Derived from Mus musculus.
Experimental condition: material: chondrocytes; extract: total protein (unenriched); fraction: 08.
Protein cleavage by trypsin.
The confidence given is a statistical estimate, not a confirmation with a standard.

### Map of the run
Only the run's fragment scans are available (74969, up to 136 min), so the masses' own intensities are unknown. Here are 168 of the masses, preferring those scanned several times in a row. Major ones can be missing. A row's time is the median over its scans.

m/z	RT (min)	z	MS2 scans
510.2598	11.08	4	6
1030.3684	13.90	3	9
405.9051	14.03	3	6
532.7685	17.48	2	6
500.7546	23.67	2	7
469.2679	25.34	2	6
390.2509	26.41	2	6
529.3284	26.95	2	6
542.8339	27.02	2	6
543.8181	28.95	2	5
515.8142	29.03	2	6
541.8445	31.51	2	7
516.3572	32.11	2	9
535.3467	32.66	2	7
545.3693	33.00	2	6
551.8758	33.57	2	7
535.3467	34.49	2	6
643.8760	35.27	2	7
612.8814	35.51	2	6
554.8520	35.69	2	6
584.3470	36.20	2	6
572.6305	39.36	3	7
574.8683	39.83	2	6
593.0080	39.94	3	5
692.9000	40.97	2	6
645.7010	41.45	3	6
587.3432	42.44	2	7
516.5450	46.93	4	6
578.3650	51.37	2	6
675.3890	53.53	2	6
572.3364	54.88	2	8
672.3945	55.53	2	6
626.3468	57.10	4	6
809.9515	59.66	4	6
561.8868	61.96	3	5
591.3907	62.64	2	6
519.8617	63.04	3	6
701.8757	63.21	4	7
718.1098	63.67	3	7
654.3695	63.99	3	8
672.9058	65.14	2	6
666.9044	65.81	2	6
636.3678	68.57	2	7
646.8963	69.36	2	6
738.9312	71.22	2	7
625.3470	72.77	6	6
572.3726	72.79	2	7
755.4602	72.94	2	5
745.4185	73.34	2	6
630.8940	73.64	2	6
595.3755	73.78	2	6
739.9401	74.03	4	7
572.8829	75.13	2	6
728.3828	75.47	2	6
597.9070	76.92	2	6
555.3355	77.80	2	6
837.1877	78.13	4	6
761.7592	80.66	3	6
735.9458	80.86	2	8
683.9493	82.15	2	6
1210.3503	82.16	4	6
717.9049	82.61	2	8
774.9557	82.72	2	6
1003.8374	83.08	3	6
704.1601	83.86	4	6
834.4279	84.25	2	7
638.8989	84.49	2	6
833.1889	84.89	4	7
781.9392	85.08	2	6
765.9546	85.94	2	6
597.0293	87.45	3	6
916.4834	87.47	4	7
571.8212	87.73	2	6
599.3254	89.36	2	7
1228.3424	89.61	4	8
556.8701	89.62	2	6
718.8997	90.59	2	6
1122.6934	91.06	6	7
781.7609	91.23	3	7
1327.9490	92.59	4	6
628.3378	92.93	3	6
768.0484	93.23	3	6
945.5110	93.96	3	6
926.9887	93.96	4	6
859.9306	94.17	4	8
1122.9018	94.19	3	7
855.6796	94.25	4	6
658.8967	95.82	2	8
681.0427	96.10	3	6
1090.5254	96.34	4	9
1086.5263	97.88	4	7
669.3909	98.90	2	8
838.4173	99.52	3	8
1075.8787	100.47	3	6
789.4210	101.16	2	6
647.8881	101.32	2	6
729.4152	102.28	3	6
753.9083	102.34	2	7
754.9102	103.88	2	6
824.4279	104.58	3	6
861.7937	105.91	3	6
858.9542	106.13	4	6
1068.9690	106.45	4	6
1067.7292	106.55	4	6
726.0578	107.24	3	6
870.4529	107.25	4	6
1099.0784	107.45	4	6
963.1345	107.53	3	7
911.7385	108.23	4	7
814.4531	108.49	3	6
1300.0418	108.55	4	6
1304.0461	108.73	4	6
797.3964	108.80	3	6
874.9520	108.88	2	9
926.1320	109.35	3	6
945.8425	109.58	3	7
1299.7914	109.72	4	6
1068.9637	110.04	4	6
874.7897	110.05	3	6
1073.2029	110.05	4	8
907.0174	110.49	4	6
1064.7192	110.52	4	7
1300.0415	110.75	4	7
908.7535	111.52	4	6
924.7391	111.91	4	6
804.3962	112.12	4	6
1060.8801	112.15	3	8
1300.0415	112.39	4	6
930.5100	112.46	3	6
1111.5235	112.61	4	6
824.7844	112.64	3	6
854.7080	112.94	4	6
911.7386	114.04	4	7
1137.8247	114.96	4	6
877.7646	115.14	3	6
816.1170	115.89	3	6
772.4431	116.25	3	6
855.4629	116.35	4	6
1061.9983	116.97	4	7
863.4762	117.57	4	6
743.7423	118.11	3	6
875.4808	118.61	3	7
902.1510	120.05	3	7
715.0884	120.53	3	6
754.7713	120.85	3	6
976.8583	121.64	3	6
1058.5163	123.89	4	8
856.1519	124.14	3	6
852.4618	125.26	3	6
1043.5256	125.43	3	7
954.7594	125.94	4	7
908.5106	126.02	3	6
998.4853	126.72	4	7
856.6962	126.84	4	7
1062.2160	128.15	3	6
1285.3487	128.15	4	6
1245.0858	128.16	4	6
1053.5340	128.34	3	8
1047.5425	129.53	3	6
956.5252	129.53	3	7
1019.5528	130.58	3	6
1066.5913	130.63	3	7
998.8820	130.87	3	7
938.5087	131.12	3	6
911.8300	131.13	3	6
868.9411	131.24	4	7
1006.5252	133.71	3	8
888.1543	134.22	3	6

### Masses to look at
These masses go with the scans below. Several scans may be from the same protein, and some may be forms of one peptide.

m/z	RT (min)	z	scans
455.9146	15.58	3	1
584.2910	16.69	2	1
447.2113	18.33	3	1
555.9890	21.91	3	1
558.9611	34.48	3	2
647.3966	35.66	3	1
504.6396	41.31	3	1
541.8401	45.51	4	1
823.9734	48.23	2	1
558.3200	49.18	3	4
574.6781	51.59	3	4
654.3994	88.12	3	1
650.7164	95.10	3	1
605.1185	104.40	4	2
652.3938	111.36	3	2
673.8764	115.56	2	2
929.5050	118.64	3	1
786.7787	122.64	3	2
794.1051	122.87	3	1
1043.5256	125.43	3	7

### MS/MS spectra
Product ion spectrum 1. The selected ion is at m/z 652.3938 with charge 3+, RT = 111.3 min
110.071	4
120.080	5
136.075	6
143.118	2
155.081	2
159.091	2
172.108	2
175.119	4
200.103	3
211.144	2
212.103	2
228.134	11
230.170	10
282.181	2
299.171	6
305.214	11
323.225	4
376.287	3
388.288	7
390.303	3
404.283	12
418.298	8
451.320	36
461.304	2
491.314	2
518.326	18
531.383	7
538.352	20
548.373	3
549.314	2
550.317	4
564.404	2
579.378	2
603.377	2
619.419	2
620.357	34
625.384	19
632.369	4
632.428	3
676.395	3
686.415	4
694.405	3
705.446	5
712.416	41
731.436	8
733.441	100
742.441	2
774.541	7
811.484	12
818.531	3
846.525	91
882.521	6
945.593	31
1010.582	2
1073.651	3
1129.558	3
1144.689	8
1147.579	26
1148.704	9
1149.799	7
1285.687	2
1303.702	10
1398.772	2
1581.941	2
Rank 1: [TMTpro]-VSELIVQAVSSSK[TMTpro] (confidence 99%)
Ions assigned:
110.071	4	?
120.080	5	?
136.075	6	?
143.118	2	?
155.081	2	?
159.091	2	?
172.108	2	int. QA-CO
175.119	4	?
200.103	3	int. QA
211.144	2	?
212.103	2	?
228.134	11	int. VQ
230.170	10	?
282.181	2	?
299.171	6	int. VQA
305.214	11	whole tag
323.225	4	?
376.287	3	a1
388.288	7	?
390.303	3	?
404.283	12	b1
418.298	8	?
451.320	36	y1
461.304	2	?
491.314	2	b2
518.326	18	?
531.383	7	?
538.352	20	y2
548.373	3	?
549.314	2	?
550.317	4	?
564.404	2	?
579.378	2	?
603.377	2	?
619.419	2	?
620.357	34	b3
625.384	19	y3
632.369	4	?
632.428	3	?
676.395	3	?
686.415	4	?
694.405	3	y4-H2O
705.446	5	a4
712.416	41	y4
731.436	8	?
733.441	100	b4
742.441	2	?
774.541	7	?
811.484	12	y5
818.531	3	a5
846.525	91	b5
882.521	6	y6
945.593	31	b6
1010.582	2	y7
1073.651	3	b7
1129.558	3	?
1144.689	8	b8
1147.579	26	?
1148.704	9	?
1149.799	7	?
1285.687	2	?
1303.702	10	?
1398.772	2	?
1581.941	2	?

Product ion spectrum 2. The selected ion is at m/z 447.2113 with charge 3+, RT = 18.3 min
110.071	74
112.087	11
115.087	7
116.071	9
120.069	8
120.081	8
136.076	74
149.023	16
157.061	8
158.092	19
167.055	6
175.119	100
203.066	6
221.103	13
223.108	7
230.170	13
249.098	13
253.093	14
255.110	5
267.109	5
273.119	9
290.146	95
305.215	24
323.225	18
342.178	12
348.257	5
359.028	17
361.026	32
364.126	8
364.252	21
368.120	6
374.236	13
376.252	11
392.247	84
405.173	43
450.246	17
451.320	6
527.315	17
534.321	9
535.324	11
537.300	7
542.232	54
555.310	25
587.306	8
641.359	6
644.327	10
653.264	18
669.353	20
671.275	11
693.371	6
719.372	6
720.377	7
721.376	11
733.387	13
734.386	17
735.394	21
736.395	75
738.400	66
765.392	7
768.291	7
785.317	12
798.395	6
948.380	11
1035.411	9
Rank 1: [TMTpro]-SYNEHDDR (confidence 99%)
Ions assigned:
110.071	74	H immonium
112.087	11	R-NH3 immonium
115.087	7	?
116.071	9	?
120.069	8	?
120.081	8	?
136.076	74	Y immonium
149.023	16	?
157.061	8	?
158.092	19	y1-NH3
167.055	6	?
175.119	100	y1
203.066	6	?
221.103	13	?
223.108	7	?
230.170	13	?
249.098	13	int. EH-H2O
253.093	14	int. HD
255.110	5	?
267.109	5	int. EH
273.119	9	y2-NH3
290.146	95	y2
305.215	24	whole tag
323.225	18	?
342.178	12	?
348.257	5	?
359.028	17	?
361.026	32	?
364.126	8	?
364.252	21	a1
368.120	6	int. HDD
374.236	13	?
376.252	11	?
392.247	84	b1
405.173	43	y3
450.246	17	?
451.320	6	?
527.315	17	a2
534.321	9	?
535.324	11	?
537.300	7	b2-H2O
542.232	54	y4
555.310	25	b2
587.306	8	?
641.359	6	a3
644.327	10	?
653.264	18	y5-H2O
669.353	20	b3
671.275	11	y5
693.371	6	?
719.372	6	?
720.377	7	?
721.376	11	?
733.387	13	?
734.386	17	?
735.394	21	?
736.395	75	?
738.400	66	?
765.392	7	?
768.291	7	y6-NH3
785.317	12	y6
798.395	6	b4
948.380	11	y7
1035.411	9	?

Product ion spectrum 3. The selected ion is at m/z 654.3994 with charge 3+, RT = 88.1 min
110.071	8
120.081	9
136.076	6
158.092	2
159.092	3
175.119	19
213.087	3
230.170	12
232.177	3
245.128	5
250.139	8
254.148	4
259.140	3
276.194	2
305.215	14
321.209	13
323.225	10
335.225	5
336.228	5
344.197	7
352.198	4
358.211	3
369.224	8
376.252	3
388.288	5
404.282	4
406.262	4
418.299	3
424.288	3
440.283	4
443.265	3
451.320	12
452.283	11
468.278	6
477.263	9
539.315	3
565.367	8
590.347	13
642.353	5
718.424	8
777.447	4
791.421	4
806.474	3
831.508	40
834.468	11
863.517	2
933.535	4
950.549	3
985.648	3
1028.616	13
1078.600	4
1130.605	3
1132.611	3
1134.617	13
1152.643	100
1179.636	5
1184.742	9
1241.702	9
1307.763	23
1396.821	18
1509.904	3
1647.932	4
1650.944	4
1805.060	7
Rank 1: [TMTpro]-FLPDAQALK[TMTpro]PPR (confidence 99%)
Ions assigned:
110.071	8	?
120.081	9	F immonium
136.076	6	?
158.092	2	y1-NH3
159.092	3	?
175.119	19	y1
213.087	3	?
230.170	12	?
232.177	3	?
245.128	5	?
250.139	8	?
254.148	4	?
259.140	3	?
276.194	2	?
305.215	14	whole tag
321.209	13	?
323.225	10	?
335.225	5	?
336.228	5	?
344.197	7	?
352.198	4	y3-NH3
358.211	3	?
369.224	8	y3
376.252	3	?
388.288	5	?
404.282	4	?
406.262	4	?
418.299	3	?
424.288	3	a1
440.283	4	?
443.265	3	?
451.320	12	?
452.283	11	b1
468.278	6	?
477.263	9	?
539.315	3	?
565.367	8	b2
590.347	13	?
642.353	5	?
718.424	8	?
777.447	4	b4
791.421	4	?
806.474	3	?
831.508	40	?
834.468	11	?
863.517	2	?
933.535	4	?
950.549	3	?
985.648	3	y6
1028.616	13	?
1078.600	4	?
1130.605	3	?
1132.611	3	?
1134.617	13	?
1152.643	100	?
1179.636	5	?
1184.742	9	y8
1241.702	9	?
1307.763	23	?
1396.821	18	y10
1509.904	3	y11
1647.932	4	?
1650.944	4	?
1805.060	7	?
Probable second peptide in the scan: [TMTpro]-GDLPFVVTR/2 at m/z 654.39, with b2 = 477.26, b3 = 590.35, y6 = 718.42, y7 = 831.51, b5 = 834.47, b6 = 933.54

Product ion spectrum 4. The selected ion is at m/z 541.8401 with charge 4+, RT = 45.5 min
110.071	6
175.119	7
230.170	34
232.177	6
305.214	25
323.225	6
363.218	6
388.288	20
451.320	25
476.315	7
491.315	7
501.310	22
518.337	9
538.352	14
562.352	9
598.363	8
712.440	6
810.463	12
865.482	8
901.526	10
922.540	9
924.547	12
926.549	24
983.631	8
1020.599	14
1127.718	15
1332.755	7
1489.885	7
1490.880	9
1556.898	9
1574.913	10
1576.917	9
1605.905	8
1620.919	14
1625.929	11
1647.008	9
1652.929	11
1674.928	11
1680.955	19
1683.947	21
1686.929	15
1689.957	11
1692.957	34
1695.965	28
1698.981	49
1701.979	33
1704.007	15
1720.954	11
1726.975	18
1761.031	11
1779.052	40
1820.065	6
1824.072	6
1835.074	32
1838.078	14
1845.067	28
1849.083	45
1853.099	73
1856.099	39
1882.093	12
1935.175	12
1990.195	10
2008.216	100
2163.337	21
Rank 1: [TMTpro]-GRPPK[TMTpro]PLGGGTSK[TMTpro] (confidence 90%)
Ions assigned:
110.071	6	?
175.119	7	?
230.170	34	?
232.177	6	?
305.214	25	whole tag
323.225	6	?
363.218	6	?
388.288	20	?
451.320	25	y1
476.315	7	?
491.315	7	?
501.310	22	b2-NH3
518.337	9	b2
538.352	14	y2
562.352	9	?
598.363	8	b3-NH3
712.440	6	b4
810.463	12	y6
865.482	8	?
901.526	10	?
922.540	9	?
924.547	12	?
926.549	24	?
983.631	8	?
1020.599	14	y8
1127.718	15	b5-NH3
1332.755	7	?
1489.885	7	?
1490.880	9	?
1556.898	9	?
1574.913	10	?
1576.917	9	?
1605.905	8	?
1620.919	14	?
1625.929	11	?
1647.008	9	y11
1652.929	11	?
1674.928	11	?
1680.955	19	?
1683.947	21	?
1686.929	15	?
1689.957	11	?
1692.957	34	?
1695.965	28	?
1698.981	49	?
1701.979	33	?
1704.007	15	?
1720.954	11	?
1726.975	18	?
1761.031	11	?
1779.052	40	?
1820.065	6	?
1824.072	6	?
1835.074	32	?
1838.078	14	?
1845.067	28	?
1849.083	45	?
1853.099	73	?
1856.099	39	?
1882.093	12	?
1935.175	12	?
1990.195	10	?
2008.216	100	?
2163.337	21	?

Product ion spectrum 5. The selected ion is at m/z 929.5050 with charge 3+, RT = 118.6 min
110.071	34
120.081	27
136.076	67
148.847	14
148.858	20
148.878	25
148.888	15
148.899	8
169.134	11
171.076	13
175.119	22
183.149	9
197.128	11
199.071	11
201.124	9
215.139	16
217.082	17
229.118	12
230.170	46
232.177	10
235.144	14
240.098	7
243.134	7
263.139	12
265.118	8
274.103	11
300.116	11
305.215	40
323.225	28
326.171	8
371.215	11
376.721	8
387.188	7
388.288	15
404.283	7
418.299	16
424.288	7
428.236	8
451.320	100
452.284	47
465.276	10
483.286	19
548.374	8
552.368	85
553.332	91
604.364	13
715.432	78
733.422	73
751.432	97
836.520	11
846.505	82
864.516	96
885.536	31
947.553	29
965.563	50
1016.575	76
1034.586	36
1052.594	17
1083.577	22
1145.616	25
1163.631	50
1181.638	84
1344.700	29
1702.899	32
Rank 1: [TMTpro]-FTPTLTSEYVELTDGLYTK[TMTpro] (confidence 99%)
Ions assigned:
110.071	34	?
120.081	27	F immonium
136.076	67	Y immonium
148.847	14	?
148.858	20	?
148.878	25	?
148.888	15	?
148.899	8	?
169.134	11	?
171.076	13	?
175.119	22	?
183.149	9	?
197.128	11	int. TL-H2O
199.071	11	int. SE-H2O
201.124	9	int. VE-CO
215.139	16	int. TL
217.082	17	int. SE
229.118	12	int. VE
230.170	46	?
232.177	10	?
235.144	14	int. YV-CO
240.098	7	?
243.134	7	int. EL
263.139	12	int. YV
265.118	8	int. YT
274.103	11	int. TDG
300.116	11	?
305.215	40	whole tag
323.225	28	?
326.171	8	?
371.215	11	?
376.721	8	?
387.188	7	int. LTDG
388.288	15	?
404.283	7	?
418.299	16	?
424.288	7	a1
428.236	8	?
451.320	100	y1
452.284	47	b1
465.276	10	?
483.286	19	?
548.374	8	?
552.368	85	y2
553.332	91	b2
604.364	13	?
715.432	78	y3
733.422	73	b4-H2O
751.432	97	b4
836.520	11	a5
846.505	82	b5-H2O
864.516	96	b5
885.536	31	y5
947.553	29	b6-H2O
965.563	50	b6
1016.575	76	?
1034.586	36	b7-H2O
1052.594	17	b7
1083.577	22	?
1145.616	25	?
1163.631	50	b8-H2O
1181.638	84	b8
1344.700	29	b9
1702.899	32	?

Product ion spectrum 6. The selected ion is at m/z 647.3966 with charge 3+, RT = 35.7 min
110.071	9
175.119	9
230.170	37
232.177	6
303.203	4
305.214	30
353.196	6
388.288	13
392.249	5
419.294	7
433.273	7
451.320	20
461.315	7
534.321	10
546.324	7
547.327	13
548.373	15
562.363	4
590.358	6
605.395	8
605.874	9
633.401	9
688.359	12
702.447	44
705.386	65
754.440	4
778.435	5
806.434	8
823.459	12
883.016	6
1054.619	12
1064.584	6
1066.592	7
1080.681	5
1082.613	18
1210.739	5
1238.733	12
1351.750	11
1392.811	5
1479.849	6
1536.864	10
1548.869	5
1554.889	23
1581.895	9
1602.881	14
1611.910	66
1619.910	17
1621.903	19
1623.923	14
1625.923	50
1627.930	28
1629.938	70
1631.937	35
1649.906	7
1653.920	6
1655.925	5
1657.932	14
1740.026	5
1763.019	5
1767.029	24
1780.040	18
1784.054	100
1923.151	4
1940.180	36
Rank 1: [TMTpro]-REDTK[TMTpro]PGPK[TMTpro] (confidence 99%)
Ions assigned:
110.071	9	?
175.119	9	?
230.170	37	?
232.177	6	?
303.203	4	y3²⁺
305.214	30	whole tag
353.196	6	b3²⁺
388.288	13	?
392.249	5	?
419.294	7	?
433.273	7	?
451.320	20	y1
461.315	7	b1
534.321	10	?
546.324	7	?
547.327	13	?
548.373	15	y2
562.363	4	a2
590.358	6	b2
605.395	8	y3
605.874	9	?
633.401	9	?
688.359	12	b3-NH3
702.447	44	y4
705.386	65	b3
754.440	4	?
778.435	5	a4
806.434	8	b4
823.459	12	?
883.016	6	?
1054.619	12	?
1064.584	6	?
1066.592	7	?
1080.681	5	?
1082.613	18	?
1210.739	5	a5
1238.733	12	b5
1351.750	11	?
1392.811	5	b7
1479.849	6	?
1536.864	10	?
1548.869	5	?
1554.889	23	?
1581.895	9	?
1602.881	14	?
1611.910	66	?
1619.910	17	?
1621.903	19	?
1623.923	14	?
1625.923	50	?
1627.930	28	?
1629.938	70	?
1631.937	35	?
1649.906	7	?
1653.920	6	?
1655.925	5	?
1657.932	14	?
1740.026	5	?
1763.019	5	?
1767.029	24	?
1780.040	18	?
1784.054	100	?
1923.151	4	?
1940.180	36	precursor

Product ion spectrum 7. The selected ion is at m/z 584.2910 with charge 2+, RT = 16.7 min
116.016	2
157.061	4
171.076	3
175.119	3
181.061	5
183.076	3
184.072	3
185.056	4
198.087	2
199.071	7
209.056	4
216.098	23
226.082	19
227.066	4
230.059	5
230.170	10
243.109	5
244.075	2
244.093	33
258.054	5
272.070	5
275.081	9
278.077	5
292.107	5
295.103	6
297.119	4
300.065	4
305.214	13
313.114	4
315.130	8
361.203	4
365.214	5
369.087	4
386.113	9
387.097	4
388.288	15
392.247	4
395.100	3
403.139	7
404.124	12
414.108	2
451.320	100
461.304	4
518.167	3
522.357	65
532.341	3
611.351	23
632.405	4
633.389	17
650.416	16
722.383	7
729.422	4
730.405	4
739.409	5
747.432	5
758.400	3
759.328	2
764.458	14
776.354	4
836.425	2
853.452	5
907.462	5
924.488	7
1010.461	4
Rank 1: unknown

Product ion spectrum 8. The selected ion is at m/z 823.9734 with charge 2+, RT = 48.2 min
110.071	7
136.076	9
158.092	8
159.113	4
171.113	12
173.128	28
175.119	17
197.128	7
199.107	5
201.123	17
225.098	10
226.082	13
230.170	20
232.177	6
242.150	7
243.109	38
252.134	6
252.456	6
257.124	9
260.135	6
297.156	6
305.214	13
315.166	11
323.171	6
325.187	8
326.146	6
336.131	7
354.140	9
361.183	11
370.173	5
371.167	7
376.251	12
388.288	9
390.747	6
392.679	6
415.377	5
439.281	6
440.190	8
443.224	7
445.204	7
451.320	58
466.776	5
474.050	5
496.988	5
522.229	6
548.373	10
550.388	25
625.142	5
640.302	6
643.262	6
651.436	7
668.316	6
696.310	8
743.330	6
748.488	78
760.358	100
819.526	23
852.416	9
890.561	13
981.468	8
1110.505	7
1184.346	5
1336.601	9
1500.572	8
Rank 1: TVNQQSVAAPTVK[TMTpro] (confidence 99%)
Ions assigned:
110.071	7	?
136.076	9	?
158.092	8	?
159.113	4	?
171.113	12	?
173.128	28	a2
175.119	17	?
197.128	7	?
199.107	5	?
201.123	17	b2
225.098	10	?
226.082	13	?
230.170	20	?
232.177	6	?
242.150	7	int. VAA
243.109	38	?
252.134	6	?
252.456	6	?
257.124	9	?
260.135	6	?
297.156	6	b3-H2O
305.214	13	whole tag
315.166	11	b3
323.171	6	?
325.187	8	?
326.146	6	?
336.131	7	?
354.140	9	?
361.183	11	?
370.173	5	?
371.167	7	int. NQQ
376.251	12	?
388.288	9	?
390.747	6	?
392.679	6	?
415.377	5	?
439.281	6	?
440.190	8	?
443.224	7	b4
445.204	7	?
451.320	58	y1
466.776	5	?
474.050	5	?
496.988	5	?
522.229	6	?
548.373	10	?
550.388	25	y2
625.142	5	?
640.302	6	b6-H2O
643.262	6	?
651.436	7	y3
668.316	6	?
696.310	8	?
743.330	6	?
748.488	78	y4
760.358	100	?
819.526	23	y5
852.416	9	?
890.561	13	y6
981.468	8	?
1110.505	7	?
1184.346	5	?
1336.601	9	?
1500.572	8	?

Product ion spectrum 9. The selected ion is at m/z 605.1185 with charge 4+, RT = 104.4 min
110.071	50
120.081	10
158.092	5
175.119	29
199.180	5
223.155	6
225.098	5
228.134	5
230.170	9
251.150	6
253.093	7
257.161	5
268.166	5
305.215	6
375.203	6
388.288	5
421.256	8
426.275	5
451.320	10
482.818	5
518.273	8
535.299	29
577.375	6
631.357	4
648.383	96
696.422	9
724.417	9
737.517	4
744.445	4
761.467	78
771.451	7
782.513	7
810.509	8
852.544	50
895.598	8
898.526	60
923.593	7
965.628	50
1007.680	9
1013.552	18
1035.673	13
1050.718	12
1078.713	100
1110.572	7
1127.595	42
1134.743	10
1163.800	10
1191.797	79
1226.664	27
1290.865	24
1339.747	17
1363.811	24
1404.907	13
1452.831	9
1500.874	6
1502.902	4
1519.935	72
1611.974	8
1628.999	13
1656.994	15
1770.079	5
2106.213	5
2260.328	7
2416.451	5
Rank 1: [TMTpro]-K[TMTpro]DILLVNDHLLNFVR (confidence 99%)
Ions assigned:
110.071	50	H immonium
120.081	10	F immonium
158.092	5	y1-NH3
175.119	29	y1
199.180	5	?
223.155	6	int. HL-CO
225.098	5	int. DH-CO
228.134	5	int. LN
230.170	9	?
251.150	6	int. HL
253.093	7	int. DH
257.161	5	y2-NH3
268.166	5	?
305.215	6	whole tag
375.203	6	int. LNF
388.288	5	?
421.256	8	y3
426.275	5	?
451.320	10	?
482.818	5	?
518.273	8	y4-NH3
535.299	29	y4
577.375	6	?
631.357	4	y5-NH3
648.383	96	y5
696.422	9	?
724.417	9	?
737.517	4	b1
744.445	4	y6-NH3
761.467	78	y6
771.451	7	?
782.513	7	?
810.509	8	?
852.544	50	b2
895.598	8	?
898.526	60	y7
923.593	7	?
965.628	50	b3
1007.680	9	?
1013.552	18	y8
1035.673	13	?
1050.718	12	a4
1078.713	100	b4
1110.572	7	y9-NH3
1127.595	42	y9
1134.743	10	?
1163.800	10	a5
1191.797	79	b5
1226.664	27	y10
1290.865	24	b6
1339.747	17	y11
1363.811	24	?
1404.907	13	b7
1452.831	9	y12
1500.874	6	?
1502.902	4	b8-NH3
1519.935	72	b8
1611.974	8	?
1628.999	13	a9
1656.994	15	b9
1770.079	5	b10
2106.213	5	?
2260.328	7	?
2416.451	5	?

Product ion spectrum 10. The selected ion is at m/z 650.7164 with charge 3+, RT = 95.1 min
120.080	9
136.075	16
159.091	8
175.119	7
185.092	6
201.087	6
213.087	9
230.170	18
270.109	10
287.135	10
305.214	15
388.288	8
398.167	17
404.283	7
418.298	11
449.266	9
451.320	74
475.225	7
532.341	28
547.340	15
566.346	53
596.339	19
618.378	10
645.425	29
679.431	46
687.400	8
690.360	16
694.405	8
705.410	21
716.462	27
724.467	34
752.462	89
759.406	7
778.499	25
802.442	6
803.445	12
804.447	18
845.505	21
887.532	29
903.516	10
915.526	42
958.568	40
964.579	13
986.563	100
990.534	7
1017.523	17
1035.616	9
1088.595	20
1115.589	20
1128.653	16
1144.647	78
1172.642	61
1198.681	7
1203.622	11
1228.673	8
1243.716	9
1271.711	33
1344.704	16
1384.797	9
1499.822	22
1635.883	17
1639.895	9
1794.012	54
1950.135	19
Rank 1: unidentified

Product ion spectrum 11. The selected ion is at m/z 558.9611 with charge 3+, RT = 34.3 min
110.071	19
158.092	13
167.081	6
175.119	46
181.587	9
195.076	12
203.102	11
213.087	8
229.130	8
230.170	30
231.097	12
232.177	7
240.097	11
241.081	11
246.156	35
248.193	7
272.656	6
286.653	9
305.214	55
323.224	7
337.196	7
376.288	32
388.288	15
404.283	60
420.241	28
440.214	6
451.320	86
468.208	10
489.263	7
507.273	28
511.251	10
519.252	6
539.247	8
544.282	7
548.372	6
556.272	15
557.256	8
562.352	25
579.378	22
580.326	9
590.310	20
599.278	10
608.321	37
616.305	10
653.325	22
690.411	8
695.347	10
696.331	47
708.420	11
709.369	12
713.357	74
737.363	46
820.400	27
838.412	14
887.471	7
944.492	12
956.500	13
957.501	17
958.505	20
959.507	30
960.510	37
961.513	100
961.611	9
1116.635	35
Rank 1: [TMTpro]-DSTETEEQK[TMTpro] (confidence 99%)
Ions assigned:
110.071	19	?
158.092	13	?
167.081	6	?
175.119	46	?
181.587	9	?
195.076	12	?
203.102	11	?
213.087	8	?
229.130	8	?
230.170	30	?
231.097	12	?
232.177	7	?
240.097	11	?
241.081	11	?
246.156	35	?
248.193	7	?
272.656	6	?
286.653	9	?
305.214	55	whole tag
323.224	7	?
337.196	7	?
376.288	32	?
388.288	15	?
404.283	60	?
420.241	28	b1
440.214	6	?
451.320	86	y1
468.208	10	?
489.263	7	b2-H2O
507.273	28	b2
511.251	10	?
519.252	6	?
539.247	8	?
544.282	7	?
548.372	6	?
556.272	15	?
557.256	8	?
562.352	25	y2-NH3
579.378	22	y2
580.326	9	a3
590.310	20	b3-H2O
599.278	10	?
608.321	37	b3
616.305	10	?
653.325	22	?
690.411	8	y3-H2O
695.347	10	?
696.331	47	?
708.420	11	y3
709.369	12	a4
713.357	74	?
737.363	46	b4
820.400	27	b5-H2O
838.412	14	b5
887.471	7	?
944.492	12	?
956.500	13	?
957.501	17	?
958.505	20	?
959.507	30	?
960.510	37	?
961.513	100	?
961.611	9	?
1116.635	35	?

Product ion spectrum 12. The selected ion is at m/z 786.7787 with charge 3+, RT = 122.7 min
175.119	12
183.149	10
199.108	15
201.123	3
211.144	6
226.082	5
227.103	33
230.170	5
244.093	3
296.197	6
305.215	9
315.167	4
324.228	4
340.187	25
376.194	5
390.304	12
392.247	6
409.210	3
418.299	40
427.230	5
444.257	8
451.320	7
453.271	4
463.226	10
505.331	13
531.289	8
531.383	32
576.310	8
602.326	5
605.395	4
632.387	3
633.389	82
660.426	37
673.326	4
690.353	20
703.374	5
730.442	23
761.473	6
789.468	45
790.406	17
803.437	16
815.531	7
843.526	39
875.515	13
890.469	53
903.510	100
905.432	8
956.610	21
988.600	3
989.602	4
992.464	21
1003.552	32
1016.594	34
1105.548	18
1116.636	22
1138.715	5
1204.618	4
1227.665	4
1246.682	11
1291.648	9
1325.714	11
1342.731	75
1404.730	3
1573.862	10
Rank 1: [TMTpro]-IIEENIPELLSLNLSSNR (confidence 99%)
Ions assigned:
175.119	12	y1
183.149	10	int. IP-CO
199.108	15	int. PE-CO
201.123	3	int. LS
211.144	6	int. IP
226.082	5	int. EN-H2O
227.103	33	int. PE
230.170	5	?
244.093	3	int. EN
296.197	6	?
305.215	9	whole tag
315.167	4	int. SLN
324.228	4	?
340.187	25	int. IPE
376.194	5	y3
390.304	12	a1
392.247	6	?
409.210	3	?
418.299	40	b1
427.230	5	?
444.257	8	?
451.320	7	?
453.271	4	int. IPEL
463.226	10	y4
505.331	13	?
531.289	8	?
531.383	32	b2
576.310	8	y5
602.326	5	?
605.395	4	?
632.387	3	?
633.389	82	?
660.426	37	b3
673.326	4	y6-NH3
690.353	20	y6
703.374	5	?
730.442	23	?
761.473	6	a4
789.468	45	b4
790.406	17	?
803.437	16	y7
815.531	7	?
843.526	39	?
875.515	13	a5
890.469	53	y8
903.510	100	b5
905.432	8	?
956.610	21	?
988.600	3	a6
989.602	4	a6 iso1
992.464	21	?
1003.552	32	y9
1016.594	34	b6
1105.548	18	?
1116.636	22	y10
1138.715	5	?
1204.618	4	?
1227.665	4	y11-H2O
1246.682	11	?
1291.648	9	?
1325.714	11	y12-NH3
1342.731	75	y12
1404.730	3	?
1573.862	10	?

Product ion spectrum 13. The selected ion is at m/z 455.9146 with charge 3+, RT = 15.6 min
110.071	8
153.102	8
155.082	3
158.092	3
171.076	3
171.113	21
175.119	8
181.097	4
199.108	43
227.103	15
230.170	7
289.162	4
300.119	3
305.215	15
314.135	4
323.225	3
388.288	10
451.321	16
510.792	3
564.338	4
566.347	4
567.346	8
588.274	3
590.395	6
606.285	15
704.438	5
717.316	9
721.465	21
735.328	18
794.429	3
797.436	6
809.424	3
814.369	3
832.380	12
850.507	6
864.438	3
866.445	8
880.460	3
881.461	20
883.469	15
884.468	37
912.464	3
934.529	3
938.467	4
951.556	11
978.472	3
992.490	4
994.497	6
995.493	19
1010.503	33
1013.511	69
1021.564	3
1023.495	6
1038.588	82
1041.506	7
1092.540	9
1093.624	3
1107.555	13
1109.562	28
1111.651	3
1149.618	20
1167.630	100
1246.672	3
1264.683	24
Rank 1: TPESTENRK[TMTpro] (confidence 99%)
Ions assigned:
110.071	8	?
153.102	8	?
155.082	3	?
158.092	3	?
171.076	3	?
171.113	21	a2
175.119	8	?
181.097	4	b2-H2O
199.108	43	b2
227.103	15	int. PE
230.170	7	?
289.162	4	?
300.119	3	?
305.215	15	whole tag
314.135	4	int. PES
323.225	3	?
388.288	10	?
451.321	16	y1
510.792	3	y6-H2O²⁺
564.338	4	?
566.347	4	?
567.346	8	?
588.274	3	?
590.395	6	y2-NH3
606.285	15	?
704.438	5	y3-NH3
717.316	9	?
721.465	21	y3
735.328	18	?
794.429	3	?
797.436	6	?
809.424	3	?
814.369	3	?
832.380	12	?
850.507	6	y4
864.438	3	?
866.445	8	?
880.460	3	?
881.461	20	?
883.469	15	?
884.468	37	?
912.464	3	?
934.529	3	y5-NH3
938.467	4	?
951.556	11	y5
978.472	3	?
992.490	4	?
994.497	6	?
995.493	19	?
1010.503	33	?
1013.511	69	?
1021.564	3	y6-NH3
1023.495	6	?
1038.588	82	y6
1041.506	7	?
1092.540	9	?
1093.624	3	?
1107.555	13	?
1109.562	28	?
1111.651	3	?
1149.618	20	y7-H2O
1167.630	100	y7
1246.672	3	y8-H2O
1264.683	24	y8

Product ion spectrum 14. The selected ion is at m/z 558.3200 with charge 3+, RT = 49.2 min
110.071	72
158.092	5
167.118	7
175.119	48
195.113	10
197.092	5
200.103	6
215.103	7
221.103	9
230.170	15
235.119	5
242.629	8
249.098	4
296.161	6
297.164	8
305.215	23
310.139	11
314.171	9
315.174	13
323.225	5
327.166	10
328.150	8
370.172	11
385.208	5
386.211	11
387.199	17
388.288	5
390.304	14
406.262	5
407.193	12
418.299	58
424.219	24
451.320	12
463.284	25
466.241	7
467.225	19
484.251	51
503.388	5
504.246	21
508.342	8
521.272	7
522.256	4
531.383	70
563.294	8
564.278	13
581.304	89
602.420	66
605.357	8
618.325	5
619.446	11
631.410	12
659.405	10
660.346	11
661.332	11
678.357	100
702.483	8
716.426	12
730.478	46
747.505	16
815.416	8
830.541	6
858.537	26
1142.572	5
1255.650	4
Rank 1: [TMTpro]-LLAQQHPPPPDR (confidence 99%)
Ions assigned:
110.071	72	H immonium
158.092	5	y1-NH3
167.118	7	int. PP-CO
175.119	48	y1
195.113	10	int. PP
197.092	5	?
200.103	6	int. AQ
215.103	7	?
221.103	9	?
230.170	15	?
235.119	5	int. HP
242.629	8	y4²⁺
249.098	4	?
296.161	6	?
297.164	8	?
305.215	23	whole tag
310.139	11	int. PPD
314.171	9	?
315.174	13	?
323.225	5	?
327.166	10	?
328.150	8	?
370.172	11	y3-NH3
385.208	5	?
386.211	11	?
387.199	17	y3
388.288	5	?
390.304	14	a1
406.262	5	?
407.193	12	int. PPPD
418.299	58	b1
424.219	24	?
451.320	12	?
463.284	25	?
466.241	7	y4-H2O
467.225	19	y4-NH3
484.251	51	y4
503.388	5	a2
504.246	21	int. PPPPD
508.342	8	?
521.272	7	?
522.256	4	?
531.383	70	b2
563.294	8	y5-H2O
564.278	13	y5-NH3
581.304	89	y5
602.420	66	b3
605.357	8	?
618.325	5	?
619.446	11	?
631.410	12	?
659.405	10	?
660.346	11	y6-H2O
661.332	11	y6-NH3
678.357	100	y6
702.483	8	a4
716.426	12	?
730.478	46	b4
747.505	16	?
815.416	8	y7
830.541	6	a5
858.537	26	b5
1142.572	5	y10
1255.650	4	y11

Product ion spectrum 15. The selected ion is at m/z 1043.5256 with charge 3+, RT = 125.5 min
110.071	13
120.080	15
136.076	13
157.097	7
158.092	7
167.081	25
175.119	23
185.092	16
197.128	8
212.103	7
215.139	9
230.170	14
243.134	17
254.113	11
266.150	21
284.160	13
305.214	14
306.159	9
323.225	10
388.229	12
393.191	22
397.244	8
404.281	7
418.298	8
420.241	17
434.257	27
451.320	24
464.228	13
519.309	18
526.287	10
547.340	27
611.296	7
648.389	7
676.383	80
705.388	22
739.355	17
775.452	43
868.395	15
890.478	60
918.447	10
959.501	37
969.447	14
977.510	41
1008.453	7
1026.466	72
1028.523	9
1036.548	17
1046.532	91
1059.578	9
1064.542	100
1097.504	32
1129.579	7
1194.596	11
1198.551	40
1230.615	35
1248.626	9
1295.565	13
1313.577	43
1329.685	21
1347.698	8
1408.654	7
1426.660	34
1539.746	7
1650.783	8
Rank 1: [TMTpro]-EIEVDSSPSVLEILDTAGTEQFASMR (confidence 99%)
Ions assigned:
110.071	13	?
120.080	15	F immonium
136.076	13	?
157.097	7	int. SP-CO
158.092	7	y1-NH3
167.081	25	int. SP-H2O
175.119	23	y1
185.092	16	int. SP
197.128	8	?
212.103	7	?
215.139	9	int. IE-CO
230.170	14	?
243.134	17	int. IE
254.113	11	?
266.150	21	int. PSV-H2O
284.160	13	int. PSV
305.214	14	whole tag
306.159	9	y2
323.225	10	?
388.229	12	?
393.191	22	y3
397.244	8	int. PSVL
404.281	7	?
418.298	8	?
420.241	17	?
434.257	27	b1
451.320	24	?
464.228	13	y4
519.309	18	?
526.287	10	int. PSVLE
547.340	27	b2
611.296	7	y5
648.389	7	a3
676.383	80	b3
705.388	22	?
739.355	17	y6
775.452	43	b4
868.395	15	y7
890.478	60	b5
918.447	10	?
959.501	37	b6-H2O
969.447	14	y8
977.510	41	b6
1008.453	7	y9-H2O
1026.466	72	y9
1028.523	9	?
1036.548	17	a7
1046.532	91	b7-H2O
1059.578	9	?
1064.542	100	b7
1097.504	32	y10
1129.579	7	?
1194.596	11	?
1198.551	40	y11
1230.615	35	b9-H2O
1248.626	9	b9
1295.565	13	y12-H2O
1313.577	43	y12
1329.685	21	b10-H2O
1347.698	8	b10
1408.654	7	y13-H2O
1426.660	34	y13
1539.746	7	y14
1650.783	8	y15-H2O

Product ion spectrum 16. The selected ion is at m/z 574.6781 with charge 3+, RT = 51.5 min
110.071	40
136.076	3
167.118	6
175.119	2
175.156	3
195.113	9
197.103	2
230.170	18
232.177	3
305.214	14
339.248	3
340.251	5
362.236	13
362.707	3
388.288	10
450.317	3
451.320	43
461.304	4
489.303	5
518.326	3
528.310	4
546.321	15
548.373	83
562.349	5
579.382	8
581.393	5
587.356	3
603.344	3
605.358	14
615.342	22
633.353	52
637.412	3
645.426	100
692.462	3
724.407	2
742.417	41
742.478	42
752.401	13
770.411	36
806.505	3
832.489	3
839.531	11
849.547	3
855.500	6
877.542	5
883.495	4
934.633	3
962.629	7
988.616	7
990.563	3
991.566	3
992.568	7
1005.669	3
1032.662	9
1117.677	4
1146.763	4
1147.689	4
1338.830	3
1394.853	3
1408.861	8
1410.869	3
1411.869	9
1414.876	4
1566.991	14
Rank 1: [TMTpro]-GPSSHLPPPPK[TMTpro] (confidence 99%)
Ions assigned:
110.071	40	H immonium
136.076	3	?
167.118	6	int. PP-CO
175.119	2	?
175.156	3	?
195.113	9	int. PP
197.103	2	?
230.170	18	?
232.177	3	?
305.214	14	whole tag
339.248	3	?
340.251	5	?
362.236	13	b1
362.707	3	?
388.288	10	?
450.317	3	?
451.320	43	y1
461.304	4	?
489.303	5	?
518.326	3	a3
528.310	4	b3-H2O
546.321	15	b3
548.373	83	y2
562.349	5	?
579.382	8	?
581.393	5	?
587.356	3	?
603.344	3	?
605.358	14	a4
615.342	22	b4-H2O
633.353	52	b4
637.412	3	?
645.426	100	y3
692.462	3	?
724.407	2	?
742.417	41	a5
742.478	42	y4
752.401	13	b5-H2O
770.411	36	b5
806.505	3	?
832.489	3	?
839.531	11	y5
849.547	3	?
855.500	6	a6
877.542	5	?
883.495	4	b6
934.633	3	?
962.629	7	?
988.616	7	?
990.563	3	?
991.566	3	?
992.568	7	?
1005.669	3	?
1032.662	9	?
1117.677	4	?
1146.763	4	?
1147.689	4	?
1338.830	3	?
1394.853	3	?
1408.861	8	?
1410.869	3	?
1411.869	9	?
1414.876	4	?
1566.991	14	?

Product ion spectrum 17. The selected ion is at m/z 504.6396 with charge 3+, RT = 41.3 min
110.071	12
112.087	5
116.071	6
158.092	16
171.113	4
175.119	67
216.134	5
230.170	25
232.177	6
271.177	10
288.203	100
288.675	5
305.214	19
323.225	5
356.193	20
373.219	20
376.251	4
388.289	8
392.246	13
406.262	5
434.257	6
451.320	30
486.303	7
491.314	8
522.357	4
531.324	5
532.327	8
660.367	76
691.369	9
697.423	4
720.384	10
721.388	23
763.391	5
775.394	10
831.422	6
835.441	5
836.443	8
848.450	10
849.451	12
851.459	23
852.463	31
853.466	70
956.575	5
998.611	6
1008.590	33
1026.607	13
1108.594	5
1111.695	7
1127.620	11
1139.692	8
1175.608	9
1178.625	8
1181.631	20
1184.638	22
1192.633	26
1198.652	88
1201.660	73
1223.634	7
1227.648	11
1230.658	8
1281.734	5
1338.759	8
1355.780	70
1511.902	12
Rank 1: [TMTpro]-K[TMTpro]DSSLPTR (confidence 99%)
Ions assigned:
110.071	12	?
112.087	5	R-NH3 immonium
116.071	6	?
158.092	16	y1-NH3
171.113	4	?
175.119	67	y1
216.134	5	?
230.170	25	?
232.177	6	?
271.177	10	?
288.203	100	?
288.675	5	?
305.214	19	whole tag
323.225	5	?
356.193	20	y3-NH3
373.219	20	y3
376.251	4	?
388.289	8	?
392.246	13	?
406.262	5	?
434.257	6	?
451.320	30	?
486.303	7	y4
491.314	8	?
522.357	4	?
531.324	5	?
532.327	8	?
660.367	76	y6
691.369	9	?
697.423	4	?
720.384	10	?
721.388	23	?
763.391	5	?
775.394	10	y7
831.422	6	?
835.441	5	?
836.443	8	?
848.450	10	?
849.451	12	?
851.459	23	?
852.463	31	?
853.466	70	?
956.575	5	?
998.611	6	a4
1008.590	33	b4-H2O
1026.607	13	b4
1108.594	5	?
1111.695	7	a5
1127.620	11	?
1139.692	8	b5
1175.608	9	?
1178.625	8	?
1181.631	20	?
1184.638	22	?
1192.633	26	?
1198.652	88	?
1201.660	73	?
1223.634	7	?
1227.648	11	?
1230.658	8	?
1281.734	5	?
1338.759	8	?
1355.780	70	?
1511.902	12	precursor

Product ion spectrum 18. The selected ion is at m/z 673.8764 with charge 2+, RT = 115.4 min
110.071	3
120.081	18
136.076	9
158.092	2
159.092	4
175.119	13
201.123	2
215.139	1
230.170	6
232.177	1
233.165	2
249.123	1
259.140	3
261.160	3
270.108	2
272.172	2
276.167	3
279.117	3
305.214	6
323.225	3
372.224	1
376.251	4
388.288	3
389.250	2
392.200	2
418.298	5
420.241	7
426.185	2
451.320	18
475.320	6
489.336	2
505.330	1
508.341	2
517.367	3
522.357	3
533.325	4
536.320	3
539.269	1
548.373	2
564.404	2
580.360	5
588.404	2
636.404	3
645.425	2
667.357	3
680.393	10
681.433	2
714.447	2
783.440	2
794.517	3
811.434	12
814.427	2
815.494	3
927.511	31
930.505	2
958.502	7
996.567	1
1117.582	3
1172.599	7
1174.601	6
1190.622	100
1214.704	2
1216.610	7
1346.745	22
Rank 1: [TMTpro]-DIFMFITR (confidence 99%)
Ions assigned:
110.071	3	?
120.081	18	F immonium
136.076	9	?
158.092	2	y1-NH3
159.092	4	?
175.119	13	y1
201.123	2	?
215.139	1	?
230.170	6	?
232.177	1	?
233.165	2	?
249.123	1	?
259.140	3	y2-NH3
261.160	3	?
270.108	2	?
272.172	2	?
276.167	3	y2
279.117	3	?
305.214	6	whole tag
323.225	3	?
372.224	1	y3-NH3
376.251	4	?
388.288	3	?
389.250	2	y3
392.200	2	int. IFM
418.298	5	?
420.241	7	b1
426.185	2	int. FMF
451.320	18	?
475.320	6	?
489.336	2	?
505.330	1	a2
508.341	2	?
517.367	3	?
522.357	3	?
533.325	4	b2
536.320	3	y4
539.269	1	int. IFMF
548.373	2	?
564.404	2	?
580.360	5	?
588.404	2	?
636.404	3	?
645.425	2	?
667.357	3	y5
680.393	10	b3
681.433	2	?
714.447	2	?
783.440	2	a4
794.517	3	?
811.434	12	b4
814.427	2	y6
815.494	3	?
927.511	31	y7
930.505	2	a5
958.502	7	b5
996.567	1	?
1117.582	3	?
1172.599	7	?
1174.601	6	?
1190.622	100	?
1214.704	2	?
1216.610	7	?
1346.745	22	precursor

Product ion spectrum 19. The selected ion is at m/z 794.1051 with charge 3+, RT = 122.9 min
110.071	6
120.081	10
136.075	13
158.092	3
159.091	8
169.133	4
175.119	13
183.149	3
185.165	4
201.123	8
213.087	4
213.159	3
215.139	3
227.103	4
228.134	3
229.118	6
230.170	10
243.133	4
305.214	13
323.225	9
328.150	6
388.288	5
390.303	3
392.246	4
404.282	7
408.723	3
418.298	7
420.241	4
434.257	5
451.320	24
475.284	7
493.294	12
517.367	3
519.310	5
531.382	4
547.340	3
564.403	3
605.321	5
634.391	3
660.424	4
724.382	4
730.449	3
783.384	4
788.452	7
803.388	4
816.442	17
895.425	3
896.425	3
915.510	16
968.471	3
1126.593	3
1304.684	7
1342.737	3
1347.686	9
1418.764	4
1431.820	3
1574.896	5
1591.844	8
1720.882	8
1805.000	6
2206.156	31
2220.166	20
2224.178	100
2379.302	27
Rank 1: [TMTpro]-IIEENIPELLSLNLSSNR + a sodium ion in place of a proton (+21.982 Da) (site open) (confidence 40%)
Ions assigned:
110.071	6	?
120.081	10	?
136.075	13	?
158.092	3	y1-NH3
159.091	8	?
169.133	4	?
175.119	13	y1
183.149	3	?
185.165	4	?
201.123	8	?
213.087	4	?
213.159	3	?
215.139	3	?
227.103	4	?
228.134	3	?
229.118	6	?
230.170	10	?
243.133	4	?
305.214	13	whole tag
323.225	9	?
328.150	6	?
388.288	5	?
390.303	3	a1
392.246	4	?
404.282	7	?
408.723	3	?
418.298	7	b1
420.241	4	?
434.257	5	?
451.320	24	?
475.284	7	?
493.294	12	?
517.367	3	?
519.310	5	?
531.382	4	b2
547.340	3	?
564.403	3	?
605.321	5	?
634.391	3	?
660.424	4	b3
724.382	4	?
730.449	3	?
783.384	4	?
788.452	7	?
803.388	4	?
816.442	17	?
895.425	3	?
896.425	3	?
915.510	16	?
968.471	3	?
1126.593	3	?
1304.684	7	?
1342.737	3	?
1347.686	9	y12-NH3
1418.764	4	?
1431.820	3	?
1574.896	5	?
1591.844	8	y14
1720.882	8	y15
1805.000	6	b13
2206.156	31	?
2220.166	20	?
2224.178	100	?
2379.302	27	?

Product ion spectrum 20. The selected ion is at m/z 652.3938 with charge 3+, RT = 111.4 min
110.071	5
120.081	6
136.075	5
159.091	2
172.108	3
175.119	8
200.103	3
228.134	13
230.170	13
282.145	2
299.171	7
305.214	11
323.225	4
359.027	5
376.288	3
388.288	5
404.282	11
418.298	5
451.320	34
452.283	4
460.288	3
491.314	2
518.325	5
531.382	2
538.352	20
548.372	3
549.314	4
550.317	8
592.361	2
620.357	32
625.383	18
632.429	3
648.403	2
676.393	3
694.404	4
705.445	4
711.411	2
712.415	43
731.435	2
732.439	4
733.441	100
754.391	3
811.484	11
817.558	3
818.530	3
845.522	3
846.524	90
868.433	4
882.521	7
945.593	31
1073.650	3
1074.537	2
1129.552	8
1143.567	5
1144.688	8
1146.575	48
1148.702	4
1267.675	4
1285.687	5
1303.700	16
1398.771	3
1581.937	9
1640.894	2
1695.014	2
Same precursor as scan 1 and at about the same time. Recurring here: that scan's b7, b8, y1, y2, y3, y4, y5 and y6.
Rank 1: [TMTpro]-VSELIVQAVSSSK[TMTpro] (confidence 99%)
Ions assigned:
110.071	5	?
120.081	6	?
136.075	5	?
159.091	2	?
172.108	3	int. QA-CO
175.119	8	?
200.103	3	int. QA
228.134	13	int. VQ
230.170	13	?
282.145	2	?
299.171	7	int. VQA
305.214	11	whole tag
323.225	4	?
359.027	5	?
376.288	3	a1
388.288	5	?
404.282	11	b1
418.298	5	?
451.320	34	y1
452.283	4	?
460.288	3	?
491.314	2	b2
518.325	5	?
531.382	2	?
538.352	20	y2
548.372	3	?
549.314	4	?
550.317	8	?
592.361	2	a3
620.357	32	b3
625.383	18	y3
632.429	3	?
648.403	2	?
676.393	3	?
694.404	4	y4-H2O
705.445	4	a4
711.411	2	?
712.415	43	y4
731.435	2	?
732.439	4	?
733.441	100	b4
754.391	3	?
811.484	11	y5
817.558	3	?
818.530	3	a5
845.522	3	?
846.524	90	b5
868.433	4	?
882.521	7	y6
945.593	31	b6
1073.650	3	b7
1074.537	2	?
1129.552	8	?
1143.567	5	?
1144.688	8	b8
1146.575	48	?
1148.702	4	?
1267.675	4	?
1285.687	5	?
1303.700	16	?
1398.771	3	?
1581.937	9	?
1640.894	2	?
1695.014	2	?

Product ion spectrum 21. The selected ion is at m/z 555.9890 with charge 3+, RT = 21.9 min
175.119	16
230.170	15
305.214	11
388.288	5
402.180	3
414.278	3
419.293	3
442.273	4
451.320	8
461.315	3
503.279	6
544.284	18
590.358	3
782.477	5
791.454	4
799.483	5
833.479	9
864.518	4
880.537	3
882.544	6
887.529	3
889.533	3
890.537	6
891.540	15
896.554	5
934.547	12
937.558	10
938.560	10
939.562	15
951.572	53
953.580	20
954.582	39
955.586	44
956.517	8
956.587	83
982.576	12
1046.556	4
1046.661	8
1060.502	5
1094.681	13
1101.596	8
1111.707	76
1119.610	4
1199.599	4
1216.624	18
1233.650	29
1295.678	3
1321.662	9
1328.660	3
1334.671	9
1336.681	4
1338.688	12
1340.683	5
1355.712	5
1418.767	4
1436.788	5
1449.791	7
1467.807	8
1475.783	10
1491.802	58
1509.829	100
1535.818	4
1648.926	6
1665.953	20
Rank 1: [TMTpro]-REERPENK[TMTpro] (confidence 90%)
Ions assigned:
175.119	16	?
230.170	15	?
305.214	11	whole tag
388.288	5	?
402.180	3	?
414.278	3	?
419.293	3	?
442.273	4	?
451.320	8	y1
461.315	3	b1
503.279	6	?
544.284	18	?
590.358	3	b2
782.477	5	?
791.454	4	y4
799.483	5	?
833.479	9	precursor²⁺
864.518	4	?
880.537	3	?
882.544	6	?
887.529	3	?
889.533	3	?
890.537	6	?
891.540	15	?
896.554	5	?
934.547	12	?
937.558	10	?
938.560	10	?
939.562	15	?
951.572	53	?
953.580	20	?
954.582	39	?
955.586	44	?
956.517	8	?
956.587	83	?
982.576	12	?
1046.556	4	?
1046.661	8	?
1060.502	5	?
1094.681	13	?
1101.596	8	b6
1111.707	76	?
1119.610	4	?
1199.599	4	?
1216.624	18	?
1233.650	29	?
1295.678	3	?
1321.662	9	?
1328.660	3	?
1334.671	9	?
1336.681	4	?
1338.688	12	?
1340.683	5	?
1355.712	5	?
1418.767	4	?
1436.788	5	?
1449.791	7	?
1467.807	8	?
1475.783	10	?
1491.802	58	?
1509.829	100	?
1535.818	4	?
1648.926	6	?
1665.953	20	precursor

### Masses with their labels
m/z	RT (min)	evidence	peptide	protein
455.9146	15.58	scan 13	TPESTENRK[TMTpro]	Prrc2c
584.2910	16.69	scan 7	unassigned	-
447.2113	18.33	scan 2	[TMTpro]-SYNEHDDR	Nxf1
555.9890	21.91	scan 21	[TMTpro]-REERPENK[TMTpro]	Prrc2c
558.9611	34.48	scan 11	[TMTpro]-DSTETEEQK[TMTpro]	Prrc2c
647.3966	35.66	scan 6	[TMTpro]-REDTK[TMTpro]PGPK[TMTpro]	Prrc2c
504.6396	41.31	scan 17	[TMTpro]-K[TMTpro]DSSLPTR	Prrc2c
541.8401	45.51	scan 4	[TMTpro]-GRPPK[TMTpro]PLGGGTSK[TMTpro]	Pds5b
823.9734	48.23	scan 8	TVNQQSVAAPTVK[TMTpro]	Prrc2c
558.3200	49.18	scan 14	[TMTpro]-LLAQQHPPPPDR	Prrc2c
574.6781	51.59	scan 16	[TMTpro]-GPSSHLPPPPK[TMTpro]	Prrc2c
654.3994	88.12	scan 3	[TMTpro]-FLPDAQALK[TMTpro]PPR	Usp34
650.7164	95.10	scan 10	unassigned	-
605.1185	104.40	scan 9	[TMTpro]-K[TMTpro]DILLVNDHLLNFVR	Pds5b
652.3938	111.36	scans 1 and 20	[TMTpro]-VSELIVQAVSSSK[TMTpro]	H1-1
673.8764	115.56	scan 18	[TMTpro]-DIFMFITR	Pds5b
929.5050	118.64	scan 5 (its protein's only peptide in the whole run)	[TMTpro]-FTPTLTSEYVELTDGLYTK[TMTpro]	Nol9 (rests on one peptide)
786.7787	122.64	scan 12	[TMTpro]-IIEENIPELLSLNLSSNR	Nxf1
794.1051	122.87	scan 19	[TMTpro]-IIEENIPELLSLNLSSNR plus a sodium ion in place of a proton (+21.982 Da), site not determined (only a guess)	Nxf1, if the peptide is right
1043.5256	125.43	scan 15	[TMTpro]-EIEVDSSPSVLEILDTAGTEQFASMR	Rap2a (or a close relative)

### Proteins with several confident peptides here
- Scans 2 and 12: 2 peptides of Nuclear RNA export factor 1 (Nxf1, Q99JX7). These scans cover residues 7-14 and 258-275 of its 618 residues. Scan 19 may belong here too.
- Scans 4, 9 and 18: 3 peptides of Sister chromatid cohesion protein PDS5 homolog B (Pds5b, Q4VA53). These scans cover residues 105-112, 380-394 and 1289-1301 of its 1446 residues.
- Scans 6, 8, 11, 13, 14, 16, 17 and 21: 8 peptides of Protein PRRC2C (Prrc2c, Q3TLH4). These scans cover residues 358-366, 402-424, 840-848, 1094-1106, 1134-1141, 1262-1269 and 1602-1610 of its 2846 residues.